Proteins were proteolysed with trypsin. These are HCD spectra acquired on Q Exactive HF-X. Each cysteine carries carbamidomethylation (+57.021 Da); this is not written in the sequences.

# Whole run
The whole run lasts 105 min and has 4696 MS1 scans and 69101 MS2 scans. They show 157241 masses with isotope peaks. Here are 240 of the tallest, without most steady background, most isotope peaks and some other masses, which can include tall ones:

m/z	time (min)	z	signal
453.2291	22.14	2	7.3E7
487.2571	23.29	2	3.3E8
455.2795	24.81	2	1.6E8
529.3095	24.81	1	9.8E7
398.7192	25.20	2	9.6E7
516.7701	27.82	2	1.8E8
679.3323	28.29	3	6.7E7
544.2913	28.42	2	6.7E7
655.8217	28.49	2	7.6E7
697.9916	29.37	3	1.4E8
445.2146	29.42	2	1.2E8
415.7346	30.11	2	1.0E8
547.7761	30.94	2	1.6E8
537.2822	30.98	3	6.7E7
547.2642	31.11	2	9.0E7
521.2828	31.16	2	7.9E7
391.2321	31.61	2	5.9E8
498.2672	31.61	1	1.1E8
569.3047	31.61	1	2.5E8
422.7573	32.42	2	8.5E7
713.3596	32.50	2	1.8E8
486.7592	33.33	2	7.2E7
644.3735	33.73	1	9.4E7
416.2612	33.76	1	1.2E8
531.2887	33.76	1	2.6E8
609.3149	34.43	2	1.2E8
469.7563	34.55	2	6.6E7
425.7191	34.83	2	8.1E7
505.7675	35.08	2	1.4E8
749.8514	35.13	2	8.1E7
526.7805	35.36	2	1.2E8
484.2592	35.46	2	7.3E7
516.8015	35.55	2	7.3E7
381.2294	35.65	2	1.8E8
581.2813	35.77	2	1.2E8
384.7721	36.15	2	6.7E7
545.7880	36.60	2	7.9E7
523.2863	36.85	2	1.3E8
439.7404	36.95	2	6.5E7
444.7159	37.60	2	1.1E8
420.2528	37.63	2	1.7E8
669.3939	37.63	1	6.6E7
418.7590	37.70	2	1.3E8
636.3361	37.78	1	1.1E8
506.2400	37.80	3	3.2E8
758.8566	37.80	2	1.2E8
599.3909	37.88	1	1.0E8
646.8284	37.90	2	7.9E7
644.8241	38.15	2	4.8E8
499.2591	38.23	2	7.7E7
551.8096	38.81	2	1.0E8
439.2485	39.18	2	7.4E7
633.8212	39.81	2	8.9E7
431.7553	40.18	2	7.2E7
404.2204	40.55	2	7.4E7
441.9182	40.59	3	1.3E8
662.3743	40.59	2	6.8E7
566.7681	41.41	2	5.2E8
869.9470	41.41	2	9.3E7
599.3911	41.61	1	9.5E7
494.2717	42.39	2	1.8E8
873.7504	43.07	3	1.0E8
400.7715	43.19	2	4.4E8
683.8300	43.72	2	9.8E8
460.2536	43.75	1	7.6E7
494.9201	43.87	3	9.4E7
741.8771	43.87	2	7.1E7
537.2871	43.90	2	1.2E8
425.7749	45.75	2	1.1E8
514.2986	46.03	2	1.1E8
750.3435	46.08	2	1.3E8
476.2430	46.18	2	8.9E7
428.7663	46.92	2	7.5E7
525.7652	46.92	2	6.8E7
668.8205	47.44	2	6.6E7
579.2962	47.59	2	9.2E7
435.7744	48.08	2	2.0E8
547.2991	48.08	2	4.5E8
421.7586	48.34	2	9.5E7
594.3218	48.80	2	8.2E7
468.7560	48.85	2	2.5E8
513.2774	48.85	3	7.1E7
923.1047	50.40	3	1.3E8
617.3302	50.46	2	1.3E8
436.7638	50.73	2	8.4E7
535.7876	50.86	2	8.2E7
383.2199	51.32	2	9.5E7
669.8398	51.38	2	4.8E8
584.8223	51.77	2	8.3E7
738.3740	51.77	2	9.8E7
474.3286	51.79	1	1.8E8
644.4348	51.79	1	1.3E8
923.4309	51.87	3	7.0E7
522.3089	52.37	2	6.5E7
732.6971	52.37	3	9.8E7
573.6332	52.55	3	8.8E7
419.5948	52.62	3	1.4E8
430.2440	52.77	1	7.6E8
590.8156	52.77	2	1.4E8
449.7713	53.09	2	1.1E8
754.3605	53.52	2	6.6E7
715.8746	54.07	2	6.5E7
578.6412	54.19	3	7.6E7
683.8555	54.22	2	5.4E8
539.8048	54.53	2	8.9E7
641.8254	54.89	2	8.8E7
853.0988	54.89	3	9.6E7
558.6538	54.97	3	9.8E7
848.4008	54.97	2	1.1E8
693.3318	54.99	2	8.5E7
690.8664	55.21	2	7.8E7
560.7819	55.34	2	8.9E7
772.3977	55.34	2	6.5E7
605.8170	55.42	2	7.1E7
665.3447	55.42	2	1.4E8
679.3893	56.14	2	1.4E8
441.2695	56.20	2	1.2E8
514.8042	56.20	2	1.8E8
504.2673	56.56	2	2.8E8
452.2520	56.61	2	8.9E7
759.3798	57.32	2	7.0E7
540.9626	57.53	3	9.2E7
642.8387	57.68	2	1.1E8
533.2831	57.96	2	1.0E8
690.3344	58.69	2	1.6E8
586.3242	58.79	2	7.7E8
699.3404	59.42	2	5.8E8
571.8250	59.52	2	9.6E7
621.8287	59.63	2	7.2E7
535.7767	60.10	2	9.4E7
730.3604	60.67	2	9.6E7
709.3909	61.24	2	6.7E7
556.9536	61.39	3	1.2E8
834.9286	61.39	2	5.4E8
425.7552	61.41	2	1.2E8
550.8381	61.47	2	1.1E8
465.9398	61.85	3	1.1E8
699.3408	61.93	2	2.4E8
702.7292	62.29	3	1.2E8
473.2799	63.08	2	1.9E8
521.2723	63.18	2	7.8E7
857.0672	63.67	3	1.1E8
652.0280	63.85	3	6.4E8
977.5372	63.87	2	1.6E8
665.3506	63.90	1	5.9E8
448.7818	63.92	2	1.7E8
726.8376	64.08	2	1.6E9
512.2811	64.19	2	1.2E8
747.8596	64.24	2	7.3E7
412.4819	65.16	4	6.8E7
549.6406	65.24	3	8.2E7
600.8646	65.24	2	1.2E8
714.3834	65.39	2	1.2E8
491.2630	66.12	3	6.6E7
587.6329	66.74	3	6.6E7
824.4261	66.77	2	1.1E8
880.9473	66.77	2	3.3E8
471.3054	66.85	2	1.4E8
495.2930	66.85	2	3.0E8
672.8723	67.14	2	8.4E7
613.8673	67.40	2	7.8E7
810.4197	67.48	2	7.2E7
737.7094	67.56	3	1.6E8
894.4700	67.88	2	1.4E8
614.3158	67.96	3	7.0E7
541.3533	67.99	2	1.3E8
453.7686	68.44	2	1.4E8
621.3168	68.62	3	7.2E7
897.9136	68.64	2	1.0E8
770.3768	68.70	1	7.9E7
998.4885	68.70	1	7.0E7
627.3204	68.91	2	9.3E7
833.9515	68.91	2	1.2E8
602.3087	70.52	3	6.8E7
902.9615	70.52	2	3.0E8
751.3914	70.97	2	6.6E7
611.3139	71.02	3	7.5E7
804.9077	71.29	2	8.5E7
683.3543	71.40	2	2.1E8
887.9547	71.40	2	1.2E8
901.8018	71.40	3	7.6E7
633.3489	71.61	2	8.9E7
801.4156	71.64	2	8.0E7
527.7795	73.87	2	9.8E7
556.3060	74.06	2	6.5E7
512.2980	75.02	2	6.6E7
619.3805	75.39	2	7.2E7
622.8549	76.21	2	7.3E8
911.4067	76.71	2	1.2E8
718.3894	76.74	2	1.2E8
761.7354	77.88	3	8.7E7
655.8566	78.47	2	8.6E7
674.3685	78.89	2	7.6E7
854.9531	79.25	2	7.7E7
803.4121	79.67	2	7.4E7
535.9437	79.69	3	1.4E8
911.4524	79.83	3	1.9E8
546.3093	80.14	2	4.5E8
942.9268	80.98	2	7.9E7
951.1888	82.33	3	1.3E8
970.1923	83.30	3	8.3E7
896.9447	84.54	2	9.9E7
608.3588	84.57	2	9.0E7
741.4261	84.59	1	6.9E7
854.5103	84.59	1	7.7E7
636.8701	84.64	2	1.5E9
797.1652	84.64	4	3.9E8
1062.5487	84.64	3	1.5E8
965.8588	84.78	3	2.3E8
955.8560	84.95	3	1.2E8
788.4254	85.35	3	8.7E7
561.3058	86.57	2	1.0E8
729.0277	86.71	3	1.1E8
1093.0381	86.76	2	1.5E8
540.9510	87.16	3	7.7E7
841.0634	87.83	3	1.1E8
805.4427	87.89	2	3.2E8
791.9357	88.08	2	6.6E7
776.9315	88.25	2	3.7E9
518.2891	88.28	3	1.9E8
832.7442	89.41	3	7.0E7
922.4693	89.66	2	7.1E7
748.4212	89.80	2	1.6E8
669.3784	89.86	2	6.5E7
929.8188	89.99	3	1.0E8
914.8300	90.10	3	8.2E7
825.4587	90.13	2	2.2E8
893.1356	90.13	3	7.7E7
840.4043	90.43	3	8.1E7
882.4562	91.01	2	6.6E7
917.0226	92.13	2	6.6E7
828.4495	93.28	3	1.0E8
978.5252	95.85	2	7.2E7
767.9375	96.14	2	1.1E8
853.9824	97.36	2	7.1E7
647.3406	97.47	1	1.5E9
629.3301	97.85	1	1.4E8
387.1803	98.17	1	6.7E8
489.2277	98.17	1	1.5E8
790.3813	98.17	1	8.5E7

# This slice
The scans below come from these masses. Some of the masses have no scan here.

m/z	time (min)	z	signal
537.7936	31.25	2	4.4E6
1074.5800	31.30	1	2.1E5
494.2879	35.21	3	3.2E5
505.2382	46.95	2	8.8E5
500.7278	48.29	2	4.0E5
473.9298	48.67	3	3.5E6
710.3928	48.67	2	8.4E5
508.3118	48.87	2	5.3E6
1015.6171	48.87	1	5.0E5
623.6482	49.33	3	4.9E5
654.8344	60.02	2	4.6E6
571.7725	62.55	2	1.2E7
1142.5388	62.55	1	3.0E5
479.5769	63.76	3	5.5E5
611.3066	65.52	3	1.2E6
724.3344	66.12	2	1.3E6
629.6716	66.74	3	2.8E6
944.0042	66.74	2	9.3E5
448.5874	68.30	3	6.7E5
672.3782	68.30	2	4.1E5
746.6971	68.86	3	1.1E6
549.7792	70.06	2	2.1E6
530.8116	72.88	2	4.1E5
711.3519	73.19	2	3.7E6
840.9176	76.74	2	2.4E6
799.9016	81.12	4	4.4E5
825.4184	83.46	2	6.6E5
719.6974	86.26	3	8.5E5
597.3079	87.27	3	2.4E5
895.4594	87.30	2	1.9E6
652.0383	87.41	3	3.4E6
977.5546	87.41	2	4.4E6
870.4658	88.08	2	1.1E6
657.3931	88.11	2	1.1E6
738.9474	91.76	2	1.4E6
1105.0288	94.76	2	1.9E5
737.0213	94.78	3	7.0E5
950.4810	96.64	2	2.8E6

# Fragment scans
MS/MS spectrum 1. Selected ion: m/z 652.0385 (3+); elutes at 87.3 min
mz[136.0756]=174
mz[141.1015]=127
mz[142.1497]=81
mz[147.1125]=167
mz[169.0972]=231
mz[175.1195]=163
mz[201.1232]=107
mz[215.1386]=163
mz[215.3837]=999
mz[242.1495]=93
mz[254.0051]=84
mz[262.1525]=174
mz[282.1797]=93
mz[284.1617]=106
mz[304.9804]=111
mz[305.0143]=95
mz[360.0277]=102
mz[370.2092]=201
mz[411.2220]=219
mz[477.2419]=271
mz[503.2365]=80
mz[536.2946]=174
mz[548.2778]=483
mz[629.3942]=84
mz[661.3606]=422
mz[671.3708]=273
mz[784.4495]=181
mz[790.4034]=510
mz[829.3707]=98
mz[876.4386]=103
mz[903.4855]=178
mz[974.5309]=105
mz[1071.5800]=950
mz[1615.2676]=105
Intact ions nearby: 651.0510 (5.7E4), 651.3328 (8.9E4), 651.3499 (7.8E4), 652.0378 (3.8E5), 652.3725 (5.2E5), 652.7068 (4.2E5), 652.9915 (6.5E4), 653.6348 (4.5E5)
Ions assigned: y1 +R (175.1195); y2 +S (262.1525); y4 +NT (477.2419); y5 +A (548.2778); y6 +L (661.3606); y7 +E (790.4034); y8 +L (903.4855); y9 +A (974.5309); y10 +P (1071.5800); y10(2+) (536.2946); b2 +IS (201.1232); b6 (671.3708); b7 +I (784.4495); b3-H2O (284.1617); int(PA-CO) (141.1015); int(PA) (169.0972); int(TI) (215.1386); int(IQ) (242.1495); int(PAL) (282.1797); int(IQQ) (370.2092); int(PALE) (411.2220)
Hits:
* ISTIQQIVPALELANTSR, confident, 99%

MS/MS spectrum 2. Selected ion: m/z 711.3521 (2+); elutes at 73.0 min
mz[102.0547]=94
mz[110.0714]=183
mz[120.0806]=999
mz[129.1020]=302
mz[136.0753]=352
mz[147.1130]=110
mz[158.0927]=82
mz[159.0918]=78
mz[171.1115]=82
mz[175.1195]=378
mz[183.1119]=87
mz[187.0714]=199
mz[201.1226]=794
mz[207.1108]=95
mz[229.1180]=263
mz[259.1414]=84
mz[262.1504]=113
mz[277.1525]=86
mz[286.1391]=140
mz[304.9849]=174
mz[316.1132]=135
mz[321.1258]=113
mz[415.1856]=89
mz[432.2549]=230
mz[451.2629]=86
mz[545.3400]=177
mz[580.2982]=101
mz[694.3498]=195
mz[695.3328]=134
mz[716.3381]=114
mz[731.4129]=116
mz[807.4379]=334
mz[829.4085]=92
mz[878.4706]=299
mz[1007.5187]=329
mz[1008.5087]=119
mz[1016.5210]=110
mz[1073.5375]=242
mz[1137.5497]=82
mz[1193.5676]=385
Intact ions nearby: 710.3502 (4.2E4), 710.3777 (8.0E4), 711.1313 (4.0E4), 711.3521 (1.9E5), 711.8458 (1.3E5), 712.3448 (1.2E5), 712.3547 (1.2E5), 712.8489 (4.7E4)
Ions assigned: y1 +R (175.1195); y3 +YL (451.2629); y4 +E (580.2982); y5 +N (694.3498); y6 +L (807.4379); y7 +A (878.4706); y8 +E (1007.5187); y10 +GE (1193.5676); b2 +DL (229.1180); b3 +G (286.1391); b4 +E (415.1856); y1-NH3 (158.0927); a2 (201.1226); int(LG) (171.1115); int(GE) (187.0714); int(YL) (277.1525); int(GEE) (316.1132); imm E (102.0547); imm Y (136.0753)
Hits:
* DLGEEALNEYLR, confident, 99%

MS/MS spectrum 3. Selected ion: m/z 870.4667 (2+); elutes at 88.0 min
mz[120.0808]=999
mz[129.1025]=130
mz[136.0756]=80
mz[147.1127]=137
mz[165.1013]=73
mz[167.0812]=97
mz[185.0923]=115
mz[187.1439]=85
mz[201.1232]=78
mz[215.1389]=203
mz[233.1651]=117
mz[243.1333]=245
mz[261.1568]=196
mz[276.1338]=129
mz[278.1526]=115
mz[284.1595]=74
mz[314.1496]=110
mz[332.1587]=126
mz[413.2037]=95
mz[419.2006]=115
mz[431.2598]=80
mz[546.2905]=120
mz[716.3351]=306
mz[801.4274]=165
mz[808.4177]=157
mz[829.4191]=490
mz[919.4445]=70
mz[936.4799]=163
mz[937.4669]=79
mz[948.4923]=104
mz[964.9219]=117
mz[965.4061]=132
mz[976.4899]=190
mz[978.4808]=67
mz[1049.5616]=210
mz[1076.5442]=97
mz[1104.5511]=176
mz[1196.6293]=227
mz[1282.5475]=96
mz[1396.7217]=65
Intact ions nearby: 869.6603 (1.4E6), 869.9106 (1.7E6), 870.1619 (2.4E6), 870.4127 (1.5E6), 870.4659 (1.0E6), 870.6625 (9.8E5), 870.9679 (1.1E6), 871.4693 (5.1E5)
Ions assigned: y1 +K (147.1127); y2 +N (261.1568); y4 +AV (431.2598); y5 +D (546.2905); y7 +YV (808.4177); y8 +Q (936.4799); y9 +L (1049.5616); y10 +F (1196.6293); b2 +IE (243.1333); y1-H2O (129.1025); y8-NH3 (919.4445); b4-H2O (413.2037); a2 (215.1389); int(SL) (201.1232); imm F (120.0808); imm Y (136.0756)
Hits:
* IETSLFLQYVDAVNK, confident, 99%

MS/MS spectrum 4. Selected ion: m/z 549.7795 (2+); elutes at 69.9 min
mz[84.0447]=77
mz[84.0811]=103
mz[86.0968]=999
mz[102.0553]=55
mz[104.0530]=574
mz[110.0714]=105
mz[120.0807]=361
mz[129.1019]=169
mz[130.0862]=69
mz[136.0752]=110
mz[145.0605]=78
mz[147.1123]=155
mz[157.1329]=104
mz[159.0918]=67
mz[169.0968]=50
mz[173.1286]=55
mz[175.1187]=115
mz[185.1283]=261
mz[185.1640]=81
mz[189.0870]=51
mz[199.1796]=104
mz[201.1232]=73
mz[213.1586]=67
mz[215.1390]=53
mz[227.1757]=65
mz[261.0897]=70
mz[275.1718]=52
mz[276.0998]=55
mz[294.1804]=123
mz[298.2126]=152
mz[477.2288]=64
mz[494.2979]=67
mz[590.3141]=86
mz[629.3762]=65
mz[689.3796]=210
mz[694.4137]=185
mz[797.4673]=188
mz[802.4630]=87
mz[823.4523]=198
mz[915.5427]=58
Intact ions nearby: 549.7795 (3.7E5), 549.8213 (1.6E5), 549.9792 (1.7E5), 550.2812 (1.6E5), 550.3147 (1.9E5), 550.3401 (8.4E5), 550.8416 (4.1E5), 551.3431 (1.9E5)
Ions assigned: y1 +K (147.1123); y2 +F (294.1804); y4 +SL (494.2979); y6 +SL (694.4137); y7 +E (823.4523); b2 +SG (145.0605); b3 +M (276.0998); y1-H2O (129.1019); y1-NH3 (130.0862); int(SL-CO) (173.1286); int(SL) (201.1232); int(ME) (261.0897); imm E-H2O (84.0447); imm K-NH3 (84.0811); imm L/I (86.0968); imm E (102.0553); imm M (104.0530); imm F (120.0807)
Hits:
* SGMESLSLFK, confident, 99%

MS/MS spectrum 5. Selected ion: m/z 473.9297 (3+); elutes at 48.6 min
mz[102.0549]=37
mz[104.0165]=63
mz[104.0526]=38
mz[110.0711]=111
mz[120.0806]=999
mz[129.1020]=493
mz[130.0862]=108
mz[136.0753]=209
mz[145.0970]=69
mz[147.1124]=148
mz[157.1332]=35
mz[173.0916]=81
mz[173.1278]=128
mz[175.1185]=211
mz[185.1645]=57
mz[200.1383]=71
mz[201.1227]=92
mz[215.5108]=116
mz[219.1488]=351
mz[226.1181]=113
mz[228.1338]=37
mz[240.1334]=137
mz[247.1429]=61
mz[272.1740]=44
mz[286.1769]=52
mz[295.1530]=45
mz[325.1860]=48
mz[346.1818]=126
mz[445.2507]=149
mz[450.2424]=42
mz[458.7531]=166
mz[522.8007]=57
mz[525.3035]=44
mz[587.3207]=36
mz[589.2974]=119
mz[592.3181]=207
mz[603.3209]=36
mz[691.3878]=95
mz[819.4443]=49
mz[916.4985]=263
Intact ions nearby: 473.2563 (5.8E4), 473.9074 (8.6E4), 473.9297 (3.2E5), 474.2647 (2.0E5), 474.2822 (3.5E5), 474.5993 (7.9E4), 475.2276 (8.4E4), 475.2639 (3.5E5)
Ions assigned: y1 +R (175.1185); y3 +GN (346.1818); y4 +V (445.2507); y5 +F (592.3181); y6 +V (691.3878); y7 +Q (819.4443); y8 +P (916.4985); y8(2+) (458.7531); y9(2+) +K (522.8007); y10(2+) +E (587.3207); b2 +FV (247.1429); y8-NH3(2+) (450.2424); a2 (219.1488); int(QV-CO) (200.1383); int(PQ) (226.1181); int(QV) (228.1338); int(PQV) (325.1860); imm E (102.0549); imm F (120.0806)
Hits:
* FVEKPQVFVGNR, confident, 99%

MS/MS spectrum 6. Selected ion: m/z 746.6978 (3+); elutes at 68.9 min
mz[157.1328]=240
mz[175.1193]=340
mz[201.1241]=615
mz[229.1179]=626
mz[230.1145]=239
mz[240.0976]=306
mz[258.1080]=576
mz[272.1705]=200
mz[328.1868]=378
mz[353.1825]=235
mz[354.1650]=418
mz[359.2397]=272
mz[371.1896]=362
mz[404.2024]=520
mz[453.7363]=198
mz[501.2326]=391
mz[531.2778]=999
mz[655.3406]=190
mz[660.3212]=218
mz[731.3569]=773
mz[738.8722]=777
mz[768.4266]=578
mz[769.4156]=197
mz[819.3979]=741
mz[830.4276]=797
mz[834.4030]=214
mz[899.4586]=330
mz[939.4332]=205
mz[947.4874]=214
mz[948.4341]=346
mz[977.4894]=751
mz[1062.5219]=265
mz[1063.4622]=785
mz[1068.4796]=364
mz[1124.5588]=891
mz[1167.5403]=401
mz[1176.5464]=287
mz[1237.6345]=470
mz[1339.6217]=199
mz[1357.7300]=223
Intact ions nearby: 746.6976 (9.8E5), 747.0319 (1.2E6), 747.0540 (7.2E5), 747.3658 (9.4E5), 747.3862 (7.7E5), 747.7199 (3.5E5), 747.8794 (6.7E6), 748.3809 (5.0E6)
Ions assigned: nothing assigned
Hits: none found

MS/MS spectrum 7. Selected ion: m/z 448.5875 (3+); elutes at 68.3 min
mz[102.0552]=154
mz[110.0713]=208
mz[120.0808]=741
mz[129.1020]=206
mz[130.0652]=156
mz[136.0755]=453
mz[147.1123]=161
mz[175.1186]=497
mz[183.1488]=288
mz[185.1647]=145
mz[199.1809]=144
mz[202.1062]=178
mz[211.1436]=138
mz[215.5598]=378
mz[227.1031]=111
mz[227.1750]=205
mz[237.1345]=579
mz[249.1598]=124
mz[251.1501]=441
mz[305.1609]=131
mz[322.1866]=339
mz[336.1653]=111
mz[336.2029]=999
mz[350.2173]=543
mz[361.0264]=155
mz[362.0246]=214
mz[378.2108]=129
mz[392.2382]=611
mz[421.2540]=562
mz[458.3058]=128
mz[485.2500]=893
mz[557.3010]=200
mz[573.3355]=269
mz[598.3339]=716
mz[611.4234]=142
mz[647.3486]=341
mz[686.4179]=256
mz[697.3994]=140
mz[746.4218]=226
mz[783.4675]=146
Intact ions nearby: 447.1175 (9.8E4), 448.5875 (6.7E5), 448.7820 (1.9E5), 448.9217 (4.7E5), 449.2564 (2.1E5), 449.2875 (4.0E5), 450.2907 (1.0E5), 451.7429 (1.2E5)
Ions assigned: y1 +R (175.1186); y2 +F (322.1866); y3 +Y (485.2500); y4 +L (598.3339); y5 +V (697.3994); b2 +LH (251.1501); b3 +V (350.2173); b4 +A (421.2540); b6 +PE (647.3486); b7 +V (746.4218); y2-NH3 (305.1609); int(PE) (227.1031); int(HV) (237.1345); imm E (102.0552); imm H (110.0713); imm F (120.0808); imm Y (136.0755)
Hits:
* LHVAPEVLYFR, confident, 99%

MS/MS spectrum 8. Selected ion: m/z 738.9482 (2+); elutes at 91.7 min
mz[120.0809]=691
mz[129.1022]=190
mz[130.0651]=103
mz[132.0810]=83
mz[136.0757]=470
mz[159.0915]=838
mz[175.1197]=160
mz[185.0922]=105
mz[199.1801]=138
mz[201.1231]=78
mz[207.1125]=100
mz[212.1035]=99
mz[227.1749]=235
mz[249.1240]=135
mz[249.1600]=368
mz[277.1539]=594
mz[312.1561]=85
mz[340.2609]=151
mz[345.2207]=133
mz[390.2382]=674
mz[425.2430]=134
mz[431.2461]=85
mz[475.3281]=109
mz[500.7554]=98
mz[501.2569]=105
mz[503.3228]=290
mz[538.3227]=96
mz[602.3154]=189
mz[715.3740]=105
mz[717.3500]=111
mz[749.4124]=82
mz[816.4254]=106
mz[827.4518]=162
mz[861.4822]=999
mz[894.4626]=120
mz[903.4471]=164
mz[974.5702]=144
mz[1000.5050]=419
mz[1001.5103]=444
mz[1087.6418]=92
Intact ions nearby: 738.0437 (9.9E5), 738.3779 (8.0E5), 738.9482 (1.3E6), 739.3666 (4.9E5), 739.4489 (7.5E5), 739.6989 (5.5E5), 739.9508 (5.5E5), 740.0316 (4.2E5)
Ions assigned: y8 (861.4822); y8(2+) (431.2461); y9 +I (974.5702); y10 +L (1087.6418); b2 +YI (277.1539); b3 +I (390.2382); b4 +L (503.3228); y1-H2O (129.1022); a2 (249.1600); a4 (475.3281); int(II-CO) (199.1801); int(II) (227.1749); int(TF) (249.1240); int(IIL) (340.2609); imm F (120.0809); imm Y (136.0757)
Hits:
* YIILIPGATFQLK, probable, 90%

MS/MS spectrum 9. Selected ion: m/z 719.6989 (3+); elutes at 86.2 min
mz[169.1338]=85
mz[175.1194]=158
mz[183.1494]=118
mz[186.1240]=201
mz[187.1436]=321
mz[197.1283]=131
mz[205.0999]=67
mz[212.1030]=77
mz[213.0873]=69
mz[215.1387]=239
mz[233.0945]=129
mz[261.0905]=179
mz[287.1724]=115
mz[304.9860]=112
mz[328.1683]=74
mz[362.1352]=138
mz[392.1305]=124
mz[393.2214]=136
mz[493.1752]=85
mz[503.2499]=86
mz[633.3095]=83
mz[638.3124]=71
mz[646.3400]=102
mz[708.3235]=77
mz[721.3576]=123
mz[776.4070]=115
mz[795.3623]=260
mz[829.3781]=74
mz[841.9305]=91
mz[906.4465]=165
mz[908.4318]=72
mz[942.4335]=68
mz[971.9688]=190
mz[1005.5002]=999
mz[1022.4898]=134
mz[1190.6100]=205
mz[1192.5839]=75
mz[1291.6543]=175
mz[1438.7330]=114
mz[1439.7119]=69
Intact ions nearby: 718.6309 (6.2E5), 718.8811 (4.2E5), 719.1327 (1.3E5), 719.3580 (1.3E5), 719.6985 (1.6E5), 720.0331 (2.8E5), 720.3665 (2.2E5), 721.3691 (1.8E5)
Ions assigned: y1 +R (175.1194); y3 +AF (393.2214); y6 +AED (708.3235); y7 +S (795.3623); y8 +I (908.4318); y9 +P (1005.5002); y9(2+) (503.2499); y11 +GK (1190.6100); y12 +T (1291.6543); y12(2+) (646.3400); y13 +F (1438.7330); y14(2+) +L (776.4070); y15(2+) +M (841.9305); y16(2+) +E (906.4465); y17(2+) +M (971.9688); y18(2+) +T (1022.4898); b2 +IT (215.1387); b2-H2O (197.1283); b3-H2O (328.1683); a2 (187.1436); int(GK) (186.1240); int(TM-CO) (205.0999); int(TM) (233.0945); int(ME) (261.0905); int(TGK) (287.1724); int(TME) (362.1352); int(MEM) (392.1305); int(TMEM) (493.1752)
Hits:
* ITMEMLFTGKPISAEDAFR, confident, 99%

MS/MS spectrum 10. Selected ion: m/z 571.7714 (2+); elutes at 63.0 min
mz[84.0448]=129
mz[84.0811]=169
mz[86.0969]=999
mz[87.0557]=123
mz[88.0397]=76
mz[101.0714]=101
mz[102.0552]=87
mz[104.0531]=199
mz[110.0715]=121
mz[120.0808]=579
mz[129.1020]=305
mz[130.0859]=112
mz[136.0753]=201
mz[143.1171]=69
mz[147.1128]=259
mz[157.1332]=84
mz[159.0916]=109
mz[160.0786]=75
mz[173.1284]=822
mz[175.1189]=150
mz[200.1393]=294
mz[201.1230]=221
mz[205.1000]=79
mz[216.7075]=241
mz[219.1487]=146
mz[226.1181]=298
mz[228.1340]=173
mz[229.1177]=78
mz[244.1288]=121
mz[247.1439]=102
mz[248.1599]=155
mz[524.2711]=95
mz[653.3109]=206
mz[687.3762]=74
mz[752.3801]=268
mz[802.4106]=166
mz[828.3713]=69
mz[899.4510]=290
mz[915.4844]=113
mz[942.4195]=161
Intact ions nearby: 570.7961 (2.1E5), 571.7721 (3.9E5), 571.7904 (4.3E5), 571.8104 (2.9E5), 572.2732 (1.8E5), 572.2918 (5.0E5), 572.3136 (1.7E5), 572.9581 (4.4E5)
Ions assigned: y1 +K (147.1128); y6 (828.3713); y7 +N (942.4195); b2 +SL (201.1230); y1-H2O (129.1020); y1-NH3 (130.0859); a2 (173.1284); imm E-H2O (84.0448); imm K-NH3 (84.0811); imm L/I (86.0969); imm N (87.0557); imm E (102.0552); imm F (120.0808)
Hits:
* SLNFEEFEK, probable, 90%
Probably mixed in: GSVFVEFETK, charge 2, m/z 571.79; its peaks: b3 (244.1288); y2 (248.1599); y4 (524.2711); y5 (653.3109); y6 (752.3801); y7 (899.4510)

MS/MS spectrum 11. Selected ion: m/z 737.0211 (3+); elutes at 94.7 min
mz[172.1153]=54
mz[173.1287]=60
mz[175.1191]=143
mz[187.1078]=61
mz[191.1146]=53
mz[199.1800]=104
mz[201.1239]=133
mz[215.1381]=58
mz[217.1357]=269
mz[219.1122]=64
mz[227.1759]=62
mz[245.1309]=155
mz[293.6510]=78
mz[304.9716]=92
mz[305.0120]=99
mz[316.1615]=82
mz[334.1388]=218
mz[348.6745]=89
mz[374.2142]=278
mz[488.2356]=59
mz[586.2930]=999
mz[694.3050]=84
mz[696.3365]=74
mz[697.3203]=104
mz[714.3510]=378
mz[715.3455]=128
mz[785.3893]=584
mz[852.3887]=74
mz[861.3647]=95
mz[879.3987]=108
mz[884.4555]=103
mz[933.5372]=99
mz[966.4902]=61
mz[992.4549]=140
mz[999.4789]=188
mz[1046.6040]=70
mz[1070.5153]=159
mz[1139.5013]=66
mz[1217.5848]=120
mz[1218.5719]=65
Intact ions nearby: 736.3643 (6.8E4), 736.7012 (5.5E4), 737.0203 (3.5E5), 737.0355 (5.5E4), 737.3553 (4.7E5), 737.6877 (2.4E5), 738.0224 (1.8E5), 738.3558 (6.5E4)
Ions assigned: y1 +R (175.1191); y3 +QA (374.2142); y5 +PD (586.2930); y5(2+) (293.6510); y6 +Q (714.3510); y7 +A (785.3893); y8 +V (884.4555); y9 +D (999.4789); y10 +A (1070.5153); y11 +F (1217.5848); b2 +ML (245.1309); b9 (992.4549); y6-H2O (696.3365); y6-NH3 (697.3203); y6-H2O(2+) (348.6745); b8-H2O (861.3647); a2 (217.1357); int(TI) (215.1381); int(FA) (219.1122); int(FAD) (334.1388)
Hits:
* MLMGMVDTIFADVAQPDQAR, confident, 99%

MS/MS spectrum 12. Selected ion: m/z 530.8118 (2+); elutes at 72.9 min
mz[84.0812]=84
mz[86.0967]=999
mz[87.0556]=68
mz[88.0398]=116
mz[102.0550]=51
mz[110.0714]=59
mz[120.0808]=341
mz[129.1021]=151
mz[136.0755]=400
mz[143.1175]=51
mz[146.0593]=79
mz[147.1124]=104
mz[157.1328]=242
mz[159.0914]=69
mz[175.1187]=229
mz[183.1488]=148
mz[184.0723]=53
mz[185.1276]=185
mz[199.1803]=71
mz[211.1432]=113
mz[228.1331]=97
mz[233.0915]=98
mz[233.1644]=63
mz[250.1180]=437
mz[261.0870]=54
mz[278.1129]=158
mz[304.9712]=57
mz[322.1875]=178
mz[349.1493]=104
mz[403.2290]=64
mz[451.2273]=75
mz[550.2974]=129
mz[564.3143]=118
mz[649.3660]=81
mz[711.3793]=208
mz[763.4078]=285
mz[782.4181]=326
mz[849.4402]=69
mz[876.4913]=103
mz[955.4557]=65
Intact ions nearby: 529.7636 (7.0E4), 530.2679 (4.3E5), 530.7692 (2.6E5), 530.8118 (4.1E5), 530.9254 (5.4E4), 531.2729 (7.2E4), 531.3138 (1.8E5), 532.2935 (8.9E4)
Ions assigned: y1 +R (175.1187); y3 +VE (403.2290); y4 +F (550.2974); y5 +V (649.3660); y6 +N (763.4078); y7 +I (876.4913); b2 +AL (185.1276); a2 (157.1328); int(IN) (228.1331); imm L/I (86.0967); imm N (87.0556); imm E (102.0550); imm F (120.0808)
Hits:
* ALINVFVER, probable, 95%

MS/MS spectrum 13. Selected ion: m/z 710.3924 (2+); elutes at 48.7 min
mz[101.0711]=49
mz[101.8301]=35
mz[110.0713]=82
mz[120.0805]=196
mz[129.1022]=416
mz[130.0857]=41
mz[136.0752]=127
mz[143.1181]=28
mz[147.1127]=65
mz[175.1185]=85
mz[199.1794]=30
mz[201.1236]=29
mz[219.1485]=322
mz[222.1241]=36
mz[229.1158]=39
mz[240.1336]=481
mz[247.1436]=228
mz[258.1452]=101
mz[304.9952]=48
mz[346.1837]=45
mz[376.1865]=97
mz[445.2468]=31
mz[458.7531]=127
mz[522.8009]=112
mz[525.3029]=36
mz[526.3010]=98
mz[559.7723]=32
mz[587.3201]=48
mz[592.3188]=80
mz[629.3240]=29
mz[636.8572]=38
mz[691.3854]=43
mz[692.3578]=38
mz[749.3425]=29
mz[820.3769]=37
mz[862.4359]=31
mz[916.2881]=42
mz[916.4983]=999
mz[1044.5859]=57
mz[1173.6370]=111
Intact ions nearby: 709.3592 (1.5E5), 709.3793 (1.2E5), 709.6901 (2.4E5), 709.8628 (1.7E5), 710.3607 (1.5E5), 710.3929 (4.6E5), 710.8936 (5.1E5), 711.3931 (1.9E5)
Same neutral mass as scan 5, in a different charge state and at about the same time. Recurring here: scan 5's y3, y4, y5, y6, y8, y8(2+), y9(2+) and y10(2+).
Ions assigned: y1 +R (175.1185); y3 +GN (346.1837); y4 +V (445.2468); y5 +F (592.3188); y6 +V (691.3854); y8 +PQ (916.4983); y8(2+) (458.7531); y9 +K (1044.5859); y9(2+) (522.8009); y10 +E (1173.6370); y10(2+) (587.3201); y11(2+) +V (636.8572); b2 +FV (247.1436); b3 +E (376.1865); a2 (219.1485); int(VE-CO) (201.1236); int(VE) (229.1158); int(EK-H2O) (240.1336); int(EK) (258.1452); imm Q (101.0711); imm F (120.0805)
Hits:
* FVEKPQVFVGNR, confident, 99%

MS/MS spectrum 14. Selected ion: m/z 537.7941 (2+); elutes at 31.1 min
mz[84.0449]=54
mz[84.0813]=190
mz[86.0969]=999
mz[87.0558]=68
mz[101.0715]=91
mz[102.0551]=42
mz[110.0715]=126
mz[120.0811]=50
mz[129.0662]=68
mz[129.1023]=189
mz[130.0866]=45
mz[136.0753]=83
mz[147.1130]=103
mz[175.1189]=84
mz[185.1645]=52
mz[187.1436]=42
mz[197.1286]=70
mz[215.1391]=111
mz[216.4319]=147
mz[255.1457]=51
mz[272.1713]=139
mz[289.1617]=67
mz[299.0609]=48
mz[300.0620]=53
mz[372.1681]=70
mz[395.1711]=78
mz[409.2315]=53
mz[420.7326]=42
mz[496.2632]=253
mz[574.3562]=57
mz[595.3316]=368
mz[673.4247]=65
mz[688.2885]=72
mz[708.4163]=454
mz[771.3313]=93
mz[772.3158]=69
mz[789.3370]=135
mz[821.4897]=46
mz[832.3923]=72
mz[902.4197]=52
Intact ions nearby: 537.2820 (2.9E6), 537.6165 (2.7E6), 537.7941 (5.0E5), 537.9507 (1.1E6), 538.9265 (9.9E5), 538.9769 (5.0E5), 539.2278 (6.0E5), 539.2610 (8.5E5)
Ions assigned: y1 +K (147.1130); y5 (574.3562); y6 +V (673.4247); b2 +GA (129.0662); y1-H2O (129.1023); y1-NH3 (130.0866); a2 (101.0715); imm Q-NH3 (84.0449); imm K-NH3 (84.0813)
Hits:
* GADSAVVVTQK, probable, 90%

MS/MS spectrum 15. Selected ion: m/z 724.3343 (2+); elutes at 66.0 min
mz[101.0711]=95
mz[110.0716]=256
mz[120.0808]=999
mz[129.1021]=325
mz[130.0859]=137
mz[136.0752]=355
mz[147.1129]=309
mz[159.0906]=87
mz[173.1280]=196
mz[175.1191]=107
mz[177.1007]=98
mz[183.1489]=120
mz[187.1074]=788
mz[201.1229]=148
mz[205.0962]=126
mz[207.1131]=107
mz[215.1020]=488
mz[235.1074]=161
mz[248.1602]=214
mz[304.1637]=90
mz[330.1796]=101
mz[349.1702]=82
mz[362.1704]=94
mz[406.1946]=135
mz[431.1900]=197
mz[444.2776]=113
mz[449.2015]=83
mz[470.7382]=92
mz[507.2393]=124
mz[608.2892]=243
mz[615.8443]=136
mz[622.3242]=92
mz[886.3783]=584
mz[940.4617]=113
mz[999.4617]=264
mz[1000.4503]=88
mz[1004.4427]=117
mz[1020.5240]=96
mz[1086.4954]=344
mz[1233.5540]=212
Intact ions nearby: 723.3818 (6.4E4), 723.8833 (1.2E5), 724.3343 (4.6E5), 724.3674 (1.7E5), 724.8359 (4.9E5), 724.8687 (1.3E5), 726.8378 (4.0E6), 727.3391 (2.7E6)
Ions assigned: y1 +K (147.1129); y3 +SD (349.1702); y4 +G (406.1946); y5 +T (507.2393); y6 +T (608.2892); y8 +YD (886.3783); y9 +L (999.4617); y10 +S (1086.4954); y11 +F (1233.5540); b2 +DV (215.1020); b3 +F (362.1704); b4 +S (449.2015); y1-H2O (129.1021); y1-NH3 (130.0859); b4-H2O (431.1900); a2 (187.1074); int(SL-CO) (173.1280); int(SL) (201.1229); int(FS-CO) (207.1131); int(FS) (235.1074); imm F (120.0808); imm Y (136.0752)
Hits:
* DVFSLYDTTGSDK, confident, 99%

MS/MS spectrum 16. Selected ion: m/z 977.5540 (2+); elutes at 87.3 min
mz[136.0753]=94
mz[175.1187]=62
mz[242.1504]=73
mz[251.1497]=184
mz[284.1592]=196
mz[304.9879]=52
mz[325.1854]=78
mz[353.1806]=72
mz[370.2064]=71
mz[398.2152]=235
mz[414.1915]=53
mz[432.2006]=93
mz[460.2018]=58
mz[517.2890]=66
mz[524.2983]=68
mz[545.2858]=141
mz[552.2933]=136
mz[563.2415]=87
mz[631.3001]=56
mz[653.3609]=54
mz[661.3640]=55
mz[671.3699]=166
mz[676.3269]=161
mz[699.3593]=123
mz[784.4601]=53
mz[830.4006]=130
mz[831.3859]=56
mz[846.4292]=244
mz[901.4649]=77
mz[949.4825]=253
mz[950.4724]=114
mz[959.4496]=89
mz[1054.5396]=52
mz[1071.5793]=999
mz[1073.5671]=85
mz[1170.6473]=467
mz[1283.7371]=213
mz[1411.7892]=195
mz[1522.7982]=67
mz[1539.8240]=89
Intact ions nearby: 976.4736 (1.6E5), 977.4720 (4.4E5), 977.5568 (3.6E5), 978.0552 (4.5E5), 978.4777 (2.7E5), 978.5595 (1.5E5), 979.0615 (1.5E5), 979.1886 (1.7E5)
Same neutral mass as scan 1, in a different charge state and at about the same time. Shared peaks include that scan's b6, b7, y1, y6 and y10.
Ions assigned: y1 +R (175.1187); y6 (661.3640); y10 (1071.5793); y11 +V (1170.6473); y12 +I (1283.7371); y13 +Q (1411.7892); b6 (671.3699); b7 +I (784.4601); y10-NH3 (1054.5396); b3-H2O (284.1592); b6-H2O (653.3609); int(IQ) (242.1504); int(IQQ) (370.2064)
Hits:
* ISTIQQIVPALELANTSR, probable, 90%

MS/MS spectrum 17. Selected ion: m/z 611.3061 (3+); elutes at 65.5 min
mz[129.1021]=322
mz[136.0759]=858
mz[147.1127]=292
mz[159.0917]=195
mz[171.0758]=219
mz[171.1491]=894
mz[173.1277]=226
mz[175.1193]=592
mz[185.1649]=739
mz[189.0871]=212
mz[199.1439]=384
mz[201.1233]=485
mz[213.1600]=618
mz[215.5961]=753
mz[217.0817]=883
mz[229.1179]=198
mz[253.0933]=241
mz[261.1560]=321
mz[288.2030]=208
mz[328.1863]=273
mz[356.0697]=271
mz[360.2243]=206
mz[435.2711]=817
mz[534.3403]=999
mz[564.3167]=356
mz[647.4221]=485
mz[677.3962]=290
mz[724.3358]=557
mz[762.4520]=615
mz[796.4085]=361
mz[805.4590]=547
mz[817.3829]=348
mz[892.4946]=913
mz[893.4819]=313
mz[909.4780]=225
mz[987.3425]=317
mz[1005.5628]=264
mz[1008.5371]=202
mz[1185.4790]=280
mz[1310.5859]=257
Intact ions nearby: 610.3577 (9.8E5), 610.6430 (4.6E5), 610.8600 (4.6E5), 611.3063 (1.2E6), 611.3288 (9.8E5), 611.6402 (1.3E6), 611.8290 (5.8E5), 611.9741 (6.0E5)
Ions assigned: y2 +VR[Methyl] (288.2030); y3 +F (435.2711); y4 +V (534.3403); y5 +L (647.4221); y6 +D (762.4520); y12(2+) (724.3358); y14(2+) +SV (817.3829); b2 +VV (199.1439); b11 (1185.4790); a2 (171.1491); int(DLV) (328.1863)
Hits:
* VVSVHDGDTCDLVFVR[Methyl], possible, 40%

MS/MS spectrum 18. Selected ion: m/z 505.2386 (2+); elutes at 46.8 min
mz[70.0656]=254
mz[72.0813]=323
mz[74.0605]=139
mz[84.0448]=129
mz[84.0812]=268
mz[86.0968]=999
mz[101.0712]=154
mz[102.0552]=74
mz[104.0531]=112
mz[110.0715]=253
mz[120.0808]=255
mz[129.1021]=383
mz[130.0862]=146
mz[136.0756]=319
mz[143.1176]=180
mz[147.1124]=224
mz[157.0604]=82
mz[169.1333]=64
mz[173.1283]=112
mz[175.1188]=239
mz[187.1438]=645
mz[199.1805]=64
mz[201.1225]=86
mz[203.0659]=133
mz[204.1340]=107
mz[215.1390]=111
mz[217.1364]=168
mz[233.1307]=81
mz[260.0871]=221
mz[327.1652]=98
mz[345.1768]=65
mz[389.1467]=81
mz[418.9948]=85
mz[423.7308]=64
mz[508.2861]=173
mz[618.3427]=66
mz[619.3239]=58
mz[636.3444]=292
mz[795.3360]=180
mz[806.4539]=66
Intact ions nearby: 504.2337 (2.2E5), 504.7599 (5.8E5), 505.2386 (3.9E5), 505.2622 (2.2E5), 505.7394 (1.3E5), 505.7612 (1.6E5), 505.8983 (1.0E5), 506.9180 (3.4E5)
Ions assigned: y1 +K (147.1124); y6 (795.3360); b2 +TL (215.1390); y1-H2O (129.1021); y1-NH3 (130.0862); a1 (74.0605); a2 (187.1438); int(LDC) (389.1467); imm E-H2O (84.0448); imm K-NH3 (84.0812); imm L/I (86.0968); imm E (102.0552); imm M (104.0531)
Hits:
* TLDCLMEK, probable, 85%

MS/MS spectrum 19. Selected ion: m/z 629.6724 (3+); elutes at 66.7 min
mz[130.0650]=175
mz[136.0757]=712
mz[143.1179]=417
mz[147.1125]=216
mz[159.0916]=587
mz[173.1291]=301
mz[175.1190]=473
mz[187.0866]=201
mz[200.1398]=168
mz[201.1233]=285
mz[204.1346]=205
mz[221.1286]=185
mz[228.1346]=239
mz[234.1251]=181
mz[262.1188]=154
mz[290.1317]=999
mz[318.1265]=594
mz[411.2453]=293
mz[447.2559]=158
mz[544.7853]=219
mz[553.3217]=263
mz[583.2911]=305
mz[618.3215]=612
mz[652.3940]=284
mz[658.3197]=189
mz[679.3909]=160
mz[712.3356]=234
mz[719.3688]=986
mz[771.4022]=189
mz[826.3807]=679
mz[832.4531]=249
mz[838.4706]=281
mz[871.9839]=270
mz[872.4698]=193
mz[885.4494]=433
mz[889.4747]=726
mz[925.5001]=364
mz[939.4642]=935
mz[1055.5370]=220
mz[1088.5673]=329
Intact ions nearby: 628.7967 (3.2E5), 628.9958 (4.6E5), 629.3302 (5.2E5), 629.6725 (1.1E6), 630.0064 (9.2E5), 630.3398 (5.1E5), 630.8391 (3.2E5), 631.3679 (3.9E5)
Ions assigned: y1 +K (147.1125); y2 +G (204.1346); y5 +SGV (447.2559); y7 +GN (618.3215); y8 +T (719.3688); y9 +I (832.4531); y10 +G (889.4747); b5 (658.3197); b6 +I (771.4022); b7 +N (885.4494); imm W (159.0916)
Hits:
* WKDVEINIGITGNSGVGK, confident, 99%

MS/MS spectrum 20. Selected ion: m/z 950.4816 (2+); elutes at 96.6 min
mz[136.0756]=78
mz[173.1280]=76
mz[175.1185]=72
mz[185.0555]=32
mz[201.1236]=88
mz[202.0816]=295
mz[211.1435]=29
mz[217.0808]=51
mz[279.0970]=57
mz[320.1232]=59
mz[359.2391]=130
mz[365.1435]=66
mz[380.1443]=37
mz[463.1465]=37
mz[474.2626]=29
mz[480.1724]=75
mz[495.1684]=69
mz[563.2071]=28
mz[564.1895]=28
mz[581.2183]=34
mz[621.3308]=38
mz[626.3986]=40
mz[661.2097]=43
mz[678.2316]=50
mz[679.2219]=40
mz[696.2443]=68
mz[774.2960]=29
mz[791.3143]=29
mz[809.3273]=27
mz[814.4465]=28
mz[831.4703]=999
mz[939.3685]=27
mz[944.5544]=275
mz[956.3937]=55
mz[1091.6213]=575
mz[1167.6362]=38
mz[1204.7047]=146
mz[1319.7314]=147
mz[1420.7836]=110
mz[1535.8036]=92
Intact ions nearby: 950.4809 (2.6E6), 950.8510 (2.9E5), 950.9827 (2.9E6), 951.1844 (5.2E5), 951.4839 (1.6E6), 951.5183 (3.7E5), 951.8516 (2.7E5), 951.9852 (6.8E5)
Ions assigned: nothing assigned
Hits: no peptide assigned

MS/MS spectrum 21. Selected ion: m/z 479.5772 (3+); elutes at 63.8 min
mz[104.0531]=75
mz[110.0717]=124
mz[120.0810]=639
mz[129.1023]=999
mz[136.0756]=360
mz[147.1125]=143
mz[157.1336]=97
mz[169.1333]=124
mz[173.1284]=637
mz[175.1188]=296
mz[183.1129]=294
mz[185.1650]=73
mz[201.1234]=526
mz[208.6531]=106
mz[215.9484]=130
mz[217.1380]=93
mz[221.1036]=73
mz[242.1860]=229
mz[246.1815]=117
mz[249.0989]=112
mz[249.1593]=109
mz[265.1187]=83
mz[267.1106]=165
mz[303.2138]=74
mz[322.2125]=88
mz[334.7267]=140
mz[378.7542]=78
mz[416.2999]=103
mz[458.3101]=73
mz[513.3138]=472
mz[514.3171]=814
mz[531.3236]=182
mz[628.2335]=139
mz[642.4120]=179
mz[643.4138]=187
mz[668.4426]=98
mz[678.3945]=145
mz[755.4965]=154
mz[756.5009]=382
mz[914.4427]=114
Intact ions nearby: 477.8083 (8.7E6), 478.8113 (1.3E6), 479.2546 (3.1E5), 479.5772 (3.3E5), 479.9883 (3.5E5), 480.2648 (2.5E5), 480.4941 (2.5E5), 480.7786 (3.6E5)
Ions assigned: y1 +R (175.1188); y2 +K (303.2138); y3 +I (416.2999); y3(2+) (208.6531); y4 +D (531.3236); y5 +F (678.3945); b2 +EH (267.1106); y4-H2O (513.3138); b2-H2O (249.0989); b5-H2O (628.2335); imm H (110.0717); imm F (120.0810); imm Y (136.0756)
Hits:
* EHYTDIFDIKR, confident, 99%

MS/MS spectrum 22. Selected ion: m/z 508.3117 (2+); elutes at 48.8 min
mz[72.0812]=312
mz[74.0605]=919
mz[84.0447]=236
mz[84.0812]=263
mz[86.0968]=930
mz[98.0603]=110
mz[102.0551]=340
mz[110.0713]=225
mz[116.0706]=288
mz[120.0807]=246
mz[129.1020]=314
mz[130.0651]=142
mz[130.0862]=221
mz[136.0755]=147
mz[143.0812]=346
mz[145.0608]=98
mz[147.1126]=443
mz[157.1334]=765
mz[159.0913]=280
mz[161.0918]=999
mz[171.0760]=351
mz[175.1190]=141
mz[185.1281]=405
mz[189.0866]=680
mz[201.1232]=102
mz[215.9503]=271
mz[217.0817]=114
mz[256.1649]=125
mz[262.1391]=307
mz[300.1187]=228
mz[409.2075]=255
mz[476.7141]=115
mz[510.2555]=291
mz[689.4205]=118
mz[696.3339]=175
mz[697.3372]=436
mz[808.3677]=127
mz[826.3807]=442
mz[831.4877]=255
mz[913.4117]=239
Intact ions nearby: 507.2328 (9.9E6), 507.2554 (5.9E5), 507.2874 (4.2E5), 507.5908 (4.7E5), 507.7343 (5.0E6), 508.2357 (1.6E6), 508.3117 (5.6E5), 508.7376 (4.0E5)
Ions assigned: y1 +K (147.1126); y7 (689.4205); y9 +AA (831.4877); b2 +AI (185.1281); b3 +A (256.1649); y1-H2O (129.1020); y1-NH3 (130.0862); a2 (157.1334); imm V (72.0812); imm T (74.0605); imm K-NH3 (84.0812); imm L/I (86.0968)
Hits:
* AIAAATSALVK, probable, 90%

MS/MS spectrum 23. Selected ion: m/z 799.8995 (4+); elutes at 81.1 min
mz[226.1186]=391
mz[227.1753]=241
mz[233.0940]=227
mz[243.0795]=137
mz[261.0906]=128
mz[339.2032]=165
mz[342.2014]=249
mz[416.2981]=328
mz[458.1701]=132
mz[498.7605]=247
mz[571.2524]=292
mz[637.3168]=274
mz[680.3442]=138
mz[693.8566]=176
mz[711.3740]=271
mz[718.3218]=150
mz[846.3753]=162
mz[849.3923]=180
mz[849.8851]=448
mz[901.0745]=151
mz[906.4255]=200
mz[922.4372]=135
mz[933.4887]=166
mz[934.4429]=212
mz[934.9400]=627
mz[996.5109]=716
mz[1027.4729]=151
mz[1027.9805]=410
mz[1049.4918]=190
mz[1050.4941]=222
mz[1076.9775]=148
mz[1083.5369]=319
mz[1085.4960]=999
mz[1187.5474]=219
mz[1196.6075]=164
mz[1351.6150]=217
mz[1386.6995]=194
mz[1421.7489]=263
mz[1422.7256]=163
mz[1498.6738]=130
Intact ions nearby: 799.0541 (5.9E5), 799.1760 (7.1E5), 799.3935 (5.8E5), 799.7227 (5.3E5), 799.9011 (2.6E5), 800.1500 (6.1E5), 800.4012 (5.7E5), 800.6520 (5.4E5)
Ions assigned: y9 (996.5109); y9(2+) (498.7605); y10 +S (1083.5369); y13 +PQL (1421.7489); y13(2+) (711.3740); b2 +EM (261.0906); b2-H2O (243.0795); a2 (233.0940); int(LPQ) (339.2032)
Hits:
* EMEPLGWIHTQPNELPQLSPQDVTTHAK, possible, 60%

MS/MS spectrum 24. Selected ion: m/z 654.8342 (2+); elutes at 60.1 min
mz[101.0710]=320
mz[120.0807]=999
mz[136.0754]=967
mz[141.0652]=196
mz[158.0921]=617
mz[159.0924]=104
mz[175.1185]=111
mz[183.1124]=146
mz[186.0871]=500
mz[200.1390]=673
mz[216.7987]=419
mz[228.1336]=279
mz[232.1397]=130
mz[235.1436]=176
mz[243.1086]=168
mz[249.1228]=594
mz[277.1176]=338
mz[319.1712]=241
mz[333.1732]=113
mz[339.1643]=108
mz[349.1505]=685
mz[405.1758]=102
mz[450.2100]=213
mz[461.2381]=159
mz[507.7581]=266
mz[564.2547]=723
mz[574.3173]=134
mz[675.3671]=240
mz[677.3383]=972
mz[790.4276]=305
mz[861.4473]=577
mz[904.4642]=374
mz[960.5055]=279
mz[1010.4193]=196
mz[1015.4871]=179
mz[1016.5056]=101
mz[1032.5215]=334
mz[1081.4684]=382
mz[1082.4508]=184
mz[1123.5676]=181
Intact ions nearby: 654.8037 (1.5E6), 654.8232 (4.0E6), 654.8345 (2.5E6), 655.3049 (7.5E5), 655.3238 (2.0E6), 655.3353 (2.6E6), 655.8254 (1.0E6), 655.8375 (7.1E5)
Ions assigned: y3 +EGK (333.1732); y4 +Q (461.2381); y5 +L (574.3173); y6 +T (675.3671); y7 +W (861.4473); y8 +V (960.5055); y9 +Y (1123.5676); b2 +NA (186.0871); b3 +Y (349.1505); a2 (158.0921); imm Q (101.0710); imm Y (136.0754); imm W (159.0924)
Hits:
* NAYVWTLQEGK, confident, 99%

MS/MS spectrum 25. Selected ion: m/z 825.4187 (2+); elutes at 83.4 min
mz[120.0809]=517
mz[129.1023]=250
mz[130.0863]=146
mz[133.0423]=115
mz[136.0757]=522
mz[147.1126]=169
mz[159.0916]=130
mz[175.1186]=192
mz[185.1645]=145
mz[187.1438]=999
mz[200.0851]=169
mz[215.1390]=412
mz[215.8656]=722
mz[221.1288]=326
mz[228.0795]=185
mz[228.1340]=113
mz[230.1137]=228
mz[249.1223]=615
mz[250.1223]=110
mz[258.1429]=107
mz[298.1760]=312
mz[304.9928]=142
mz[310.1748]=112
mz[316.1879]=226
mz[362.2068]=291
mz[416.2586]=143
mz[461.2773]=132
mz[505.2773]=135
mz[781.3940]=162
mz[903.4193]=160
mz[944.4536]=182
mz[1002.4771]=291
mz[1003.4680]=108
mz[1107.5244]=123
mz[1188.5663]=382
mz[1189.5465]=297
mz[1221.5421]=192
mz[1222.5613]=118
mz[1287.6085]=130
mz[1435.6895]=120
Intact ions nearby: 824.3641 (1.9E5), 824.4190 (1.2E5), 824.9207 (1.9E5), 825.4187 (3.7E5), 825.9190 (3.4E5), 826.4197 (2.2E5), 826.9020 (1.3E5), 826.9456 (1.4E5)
Ions assigned: y1 +K (147.1126); y4 +MVQ (505.2773); y6 +FE (781.3940); y7 +Y (944.4536); y8 +Y (1107.5244); y9 +N (1221.5421); y11 +TI (1435.6895); b2 +TI (215.1390); b3 +T (316.1879); y1-H2O (129.1023); y1-NH3 (130.0863); y2-NH3 (258.1429); b3-H2O (298.1760); a2 (187.1438); int(IN) (228.1340); imm F (120.0809); imm Y (136.0757)
Hits:
* TITINYYFEMVQK, confident, 99%

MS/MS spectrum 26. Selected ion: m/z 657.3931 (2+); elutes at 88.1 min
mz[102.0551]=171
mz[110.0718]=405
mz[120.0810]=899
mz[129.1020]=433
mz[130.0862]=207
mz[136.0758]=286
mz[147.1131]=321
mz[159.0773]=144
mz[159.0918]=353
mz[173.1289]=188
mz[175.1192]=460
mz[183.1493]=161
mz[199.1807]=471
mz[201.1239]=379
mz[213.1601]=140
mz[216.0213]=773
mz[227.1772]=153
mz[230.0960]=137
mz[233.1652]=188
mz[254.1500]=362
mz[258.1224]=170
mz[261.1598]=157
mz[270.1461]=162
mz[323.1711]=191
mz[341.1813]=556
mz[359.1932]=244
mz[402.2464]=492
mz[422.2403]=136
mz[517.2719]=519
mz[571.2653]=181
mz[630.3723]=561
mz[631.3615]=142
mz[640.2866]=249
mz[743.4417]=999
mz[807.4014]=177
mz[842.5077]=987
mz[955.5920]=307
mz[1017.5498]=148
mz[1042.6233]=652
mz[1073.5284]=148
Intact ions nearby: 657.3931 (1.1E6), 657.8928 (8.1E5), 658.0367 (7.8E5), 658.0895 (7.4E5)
Ions assigned: y1 +R (175.1192); y3 +IN (402.2464); y4 +D (517.2719); y6 +LL (743.4417); y7 +V (842.5077); y8 +L (955.5920); y9 +S (1042.6233); b2 +AS (159.0773); b4 +IS (359.1932); b3-H2O (254.1500); b4-H2O (341.1813); int(SI-CO) (173.1289); int(LL-CO) (199.1807); int(SI) (201.1239); int(LV) (213.1601); int(LL) (227.1772)
Hits:
* ASISLVLLDINR, confident, 99%

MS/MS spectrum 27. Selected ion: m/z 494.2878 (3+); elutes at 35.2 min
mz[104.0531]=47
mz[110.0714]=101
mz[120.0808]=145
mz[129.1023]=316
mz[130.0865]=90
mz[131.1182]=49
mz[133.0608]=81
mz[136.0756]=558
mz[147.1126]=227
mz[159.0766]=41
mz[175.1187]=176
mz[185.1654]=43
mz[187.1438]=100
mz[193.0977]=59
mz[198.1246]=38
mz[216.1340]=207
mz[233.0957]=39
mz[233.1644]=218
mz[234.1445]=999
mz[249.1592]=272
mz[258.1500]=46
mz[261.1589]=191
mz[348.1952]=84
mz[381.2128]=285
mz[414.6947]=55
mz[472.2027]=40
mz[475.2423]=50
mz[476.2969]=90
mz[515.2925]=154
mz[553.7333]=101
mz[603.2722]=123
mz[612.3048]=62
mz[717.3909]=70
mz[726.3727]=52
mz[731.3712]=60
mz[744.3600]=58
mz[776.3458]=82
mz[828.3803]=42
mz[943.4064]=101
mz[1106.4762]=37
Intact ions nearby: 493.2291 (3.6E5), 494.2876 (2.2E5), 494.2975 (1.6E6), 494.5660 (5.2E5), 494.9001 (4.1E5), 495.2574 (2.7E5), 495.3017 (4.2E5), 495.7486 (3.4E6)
Ions assigned: y1 +K (147.1126); y4 +PDR (515.2925); y4(2+) (258.1500); y1-H2O (129.1023); y1-NH3 (130.0865)
Hits:
* LQSKPEAVLPDRK, possible, 50%

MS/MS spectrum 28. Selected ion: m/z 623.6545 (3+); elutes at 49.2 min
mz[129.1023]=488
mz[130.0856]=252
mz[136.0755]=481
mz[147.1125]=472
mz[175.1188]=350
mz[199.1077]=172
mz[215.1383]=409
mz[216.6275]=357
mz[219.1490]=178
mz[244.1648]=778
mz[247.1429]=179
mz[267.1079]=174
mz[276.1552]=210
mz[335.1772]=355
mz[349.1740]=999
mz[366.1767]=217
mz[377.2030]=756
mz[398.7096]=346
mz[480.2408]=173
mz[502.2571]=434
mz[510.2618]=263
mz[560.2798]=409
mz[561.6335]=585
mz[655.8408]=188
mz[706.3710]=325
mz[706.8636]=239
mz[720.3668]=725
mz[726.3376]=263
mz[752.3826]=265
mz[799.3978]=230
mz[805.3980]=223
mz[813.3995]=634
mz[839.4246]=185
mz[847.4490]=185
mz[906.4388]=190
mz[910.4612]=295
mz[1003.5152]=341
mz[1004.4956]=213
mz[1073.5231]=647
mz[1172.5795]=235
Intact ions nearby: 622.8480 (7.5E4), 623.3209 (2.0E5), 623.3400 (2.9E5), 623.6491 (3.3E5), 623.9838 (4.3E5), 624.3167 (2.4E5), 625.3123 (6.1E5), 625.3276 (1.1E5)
Ions assigned: y1 +R (175.1188); y4 +TAY (510.2618); y6 +TD (726.3376); y7 +I (839.4246); y8 +A (910.4612); y9 +Y (1073.5231); y13(2+) (752.3826); b2 +HE (267.1079); b3 +V (366.1767); b5 +PP (560.2798); b6(2+) +H (349.1740); b7(2+) +V (398.7096); b8(2+) +Y (480.2408); imm Y (136.0755)
Hits:
* HEVPPHVYAITDTAYR, probable, 90%

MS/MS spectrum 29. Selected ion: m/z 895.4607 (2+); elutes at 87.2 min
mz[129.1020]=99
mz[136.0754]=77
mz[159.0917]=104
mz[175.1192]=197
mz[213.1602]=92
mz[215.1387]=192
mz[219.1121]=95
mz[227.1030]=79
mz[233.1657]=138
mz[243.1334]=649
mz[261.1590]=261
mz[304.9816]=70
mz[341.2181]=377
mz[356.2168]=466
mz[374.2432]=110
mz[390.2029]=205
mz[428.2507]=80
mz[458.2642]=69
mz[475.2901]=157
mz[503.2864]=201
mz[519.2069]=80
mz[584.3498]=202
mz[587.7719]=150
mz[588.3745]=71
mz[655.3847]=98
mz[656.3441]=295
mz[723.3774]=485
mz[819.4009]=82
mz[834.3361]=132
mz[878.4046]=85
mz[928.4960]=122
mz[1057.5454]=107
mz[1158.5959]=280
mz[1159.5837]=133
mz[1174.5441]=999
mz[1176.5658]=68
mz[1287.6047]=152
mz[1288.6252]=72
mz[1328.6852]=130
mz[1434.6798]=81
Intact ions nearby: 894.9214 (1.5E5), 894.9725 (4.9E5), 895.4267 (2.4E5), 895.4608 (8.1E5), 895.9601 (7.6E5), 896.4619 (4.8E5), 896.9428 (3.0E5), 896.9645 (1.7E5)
Ions assigned: y3 +PPK (341.2181); y4 +S (428.2507); y6 +PM (656.3441); y7 +Y (819.4009); y10 +PEE (1174.5441); y10(2+) (587.7719); y11 +L (1287.6047); y12 +F (1434.6798); b2 +LE (243.1334); b3 +L (356.2168); b4 +F (503.2864); y1-H2O (129.1020); a2 (215.1387); a4 (475.2901); int(PE) (227.1030); int(LF-CO) (233.1657); int(LF) (261.1590); int(LFL) (374.2432); int(ELF) (390.2029); int(PEEY) (519.2069); imm Y (136.0754)
Hits:
* LELFLPEEYPMSPPK, confident, 99%

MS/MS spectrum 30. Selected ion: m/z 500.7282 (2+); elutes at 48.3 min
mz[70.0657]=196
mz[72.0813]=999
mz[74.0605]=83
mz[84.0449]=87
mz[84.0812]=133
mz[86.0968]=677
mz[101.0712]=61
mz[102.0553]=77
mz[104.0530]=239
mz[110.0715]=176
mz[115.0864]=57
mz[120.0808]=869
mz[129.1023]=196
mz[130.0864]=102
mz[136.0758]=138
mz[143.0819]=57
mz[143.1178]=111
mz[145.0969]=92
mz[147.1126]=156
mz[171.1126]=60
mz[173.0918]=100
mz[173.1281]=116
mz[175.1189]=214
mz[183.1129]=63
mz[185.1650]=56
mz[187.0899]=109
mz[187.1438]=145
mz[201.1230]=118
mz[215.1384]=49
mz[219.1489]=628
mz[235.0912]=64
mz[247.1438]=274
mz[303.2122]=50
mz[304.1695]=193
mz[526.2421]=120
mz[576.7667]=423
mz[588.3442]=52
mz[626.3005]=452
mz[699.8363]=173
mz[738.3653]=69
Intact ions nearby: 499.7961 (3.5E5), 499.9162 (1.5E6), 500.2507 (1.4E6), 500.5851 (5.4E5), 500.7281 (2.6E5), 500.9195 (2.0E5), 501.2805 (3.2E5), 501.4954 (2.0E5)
Ions assigned: y1 +K (147.1126); y6 (738.3653); y1-H2O (129.1023); y1-NH3 (130.0864); a2 (235.0912); imm E-H2O (84.0449); imm K-NH3 (84.0812); imm L/I (86.0968); imm E (102.0553); imm M (104.0530); imm Y (136.0758)
Hits:
* MMDLYAEK, probable, 90%

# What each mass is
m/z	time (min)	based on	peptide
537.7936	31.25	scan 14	GADSAVVVTQK
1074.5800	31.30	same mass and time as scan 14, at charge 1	GADSAVVVTQK
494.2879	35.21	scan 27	LQSKPEAVLPDRK (only a guess)
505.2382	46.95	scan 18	TLDCLMEK
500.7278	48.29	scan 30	MMDLYAEK
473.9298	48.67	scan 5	FVEKPQVFVGNR
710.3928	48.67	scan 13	FVEKPQVFVGNR
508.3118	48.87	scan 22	AIAAATSALVK
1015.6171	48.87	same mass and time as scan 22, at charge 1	AIAAATSALVK
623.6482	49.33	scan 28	HEVPPHVYAITDTAYR
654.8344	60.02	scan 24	NAYVWTLQEGK
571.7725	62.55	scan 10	SLNFEEFEK
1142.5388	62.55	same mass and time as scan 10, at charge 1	SLNFEEFEK
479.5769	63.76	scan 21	EHYTDIFDIKR
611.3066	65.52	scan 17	VVSVHDGDTCDLVFVR[Methyl] (only a guess)
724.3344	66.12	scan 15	DVFSLYDTTGSDK
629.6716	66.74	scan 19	WKDVEINIGITGNSGVGK
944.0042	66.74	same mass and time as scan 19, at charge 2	WKDVEINIGITGNSGVGK
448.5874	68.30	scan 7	LHVAPEVLYFR
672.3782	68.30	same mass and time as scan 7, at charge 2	LHVAPEVLYFR
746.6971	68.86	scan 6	unknown
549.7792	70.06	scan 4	SGMESLSLFK
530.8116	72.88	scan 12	ALINVFVER
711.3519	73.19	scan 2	DLGEEALNEYLR
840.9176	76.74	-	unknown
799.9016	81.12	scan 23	EMEPLGWIHTQPNELPQLSPQDVTTHAK (uncertain)
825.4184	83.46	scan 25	TITINYYFEMVQK
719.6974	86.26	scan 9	ITMEMLFTGKPISAEDAFR
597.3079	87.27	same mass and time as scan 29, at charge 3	LELFLPEEYPMSPPK
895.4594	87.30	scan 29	LELFLPEEYPMSPPK
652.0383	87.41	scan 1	ISTIQQIVPALELANTSR
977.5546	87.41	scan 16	ISTIQQIVPALELANTSR
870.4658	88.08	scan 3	IETSLFLQYVDAVNK
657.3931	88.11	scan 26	ASISLVLLDINR
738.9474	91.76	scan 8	YIILIPGATFQLK
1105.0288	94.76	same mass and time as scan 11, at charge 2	MLMGMVDTIFADVAQPDQAR
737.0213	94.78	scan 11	MLMGMVDTIFADVAQPDQAR
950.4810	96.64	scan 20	unknown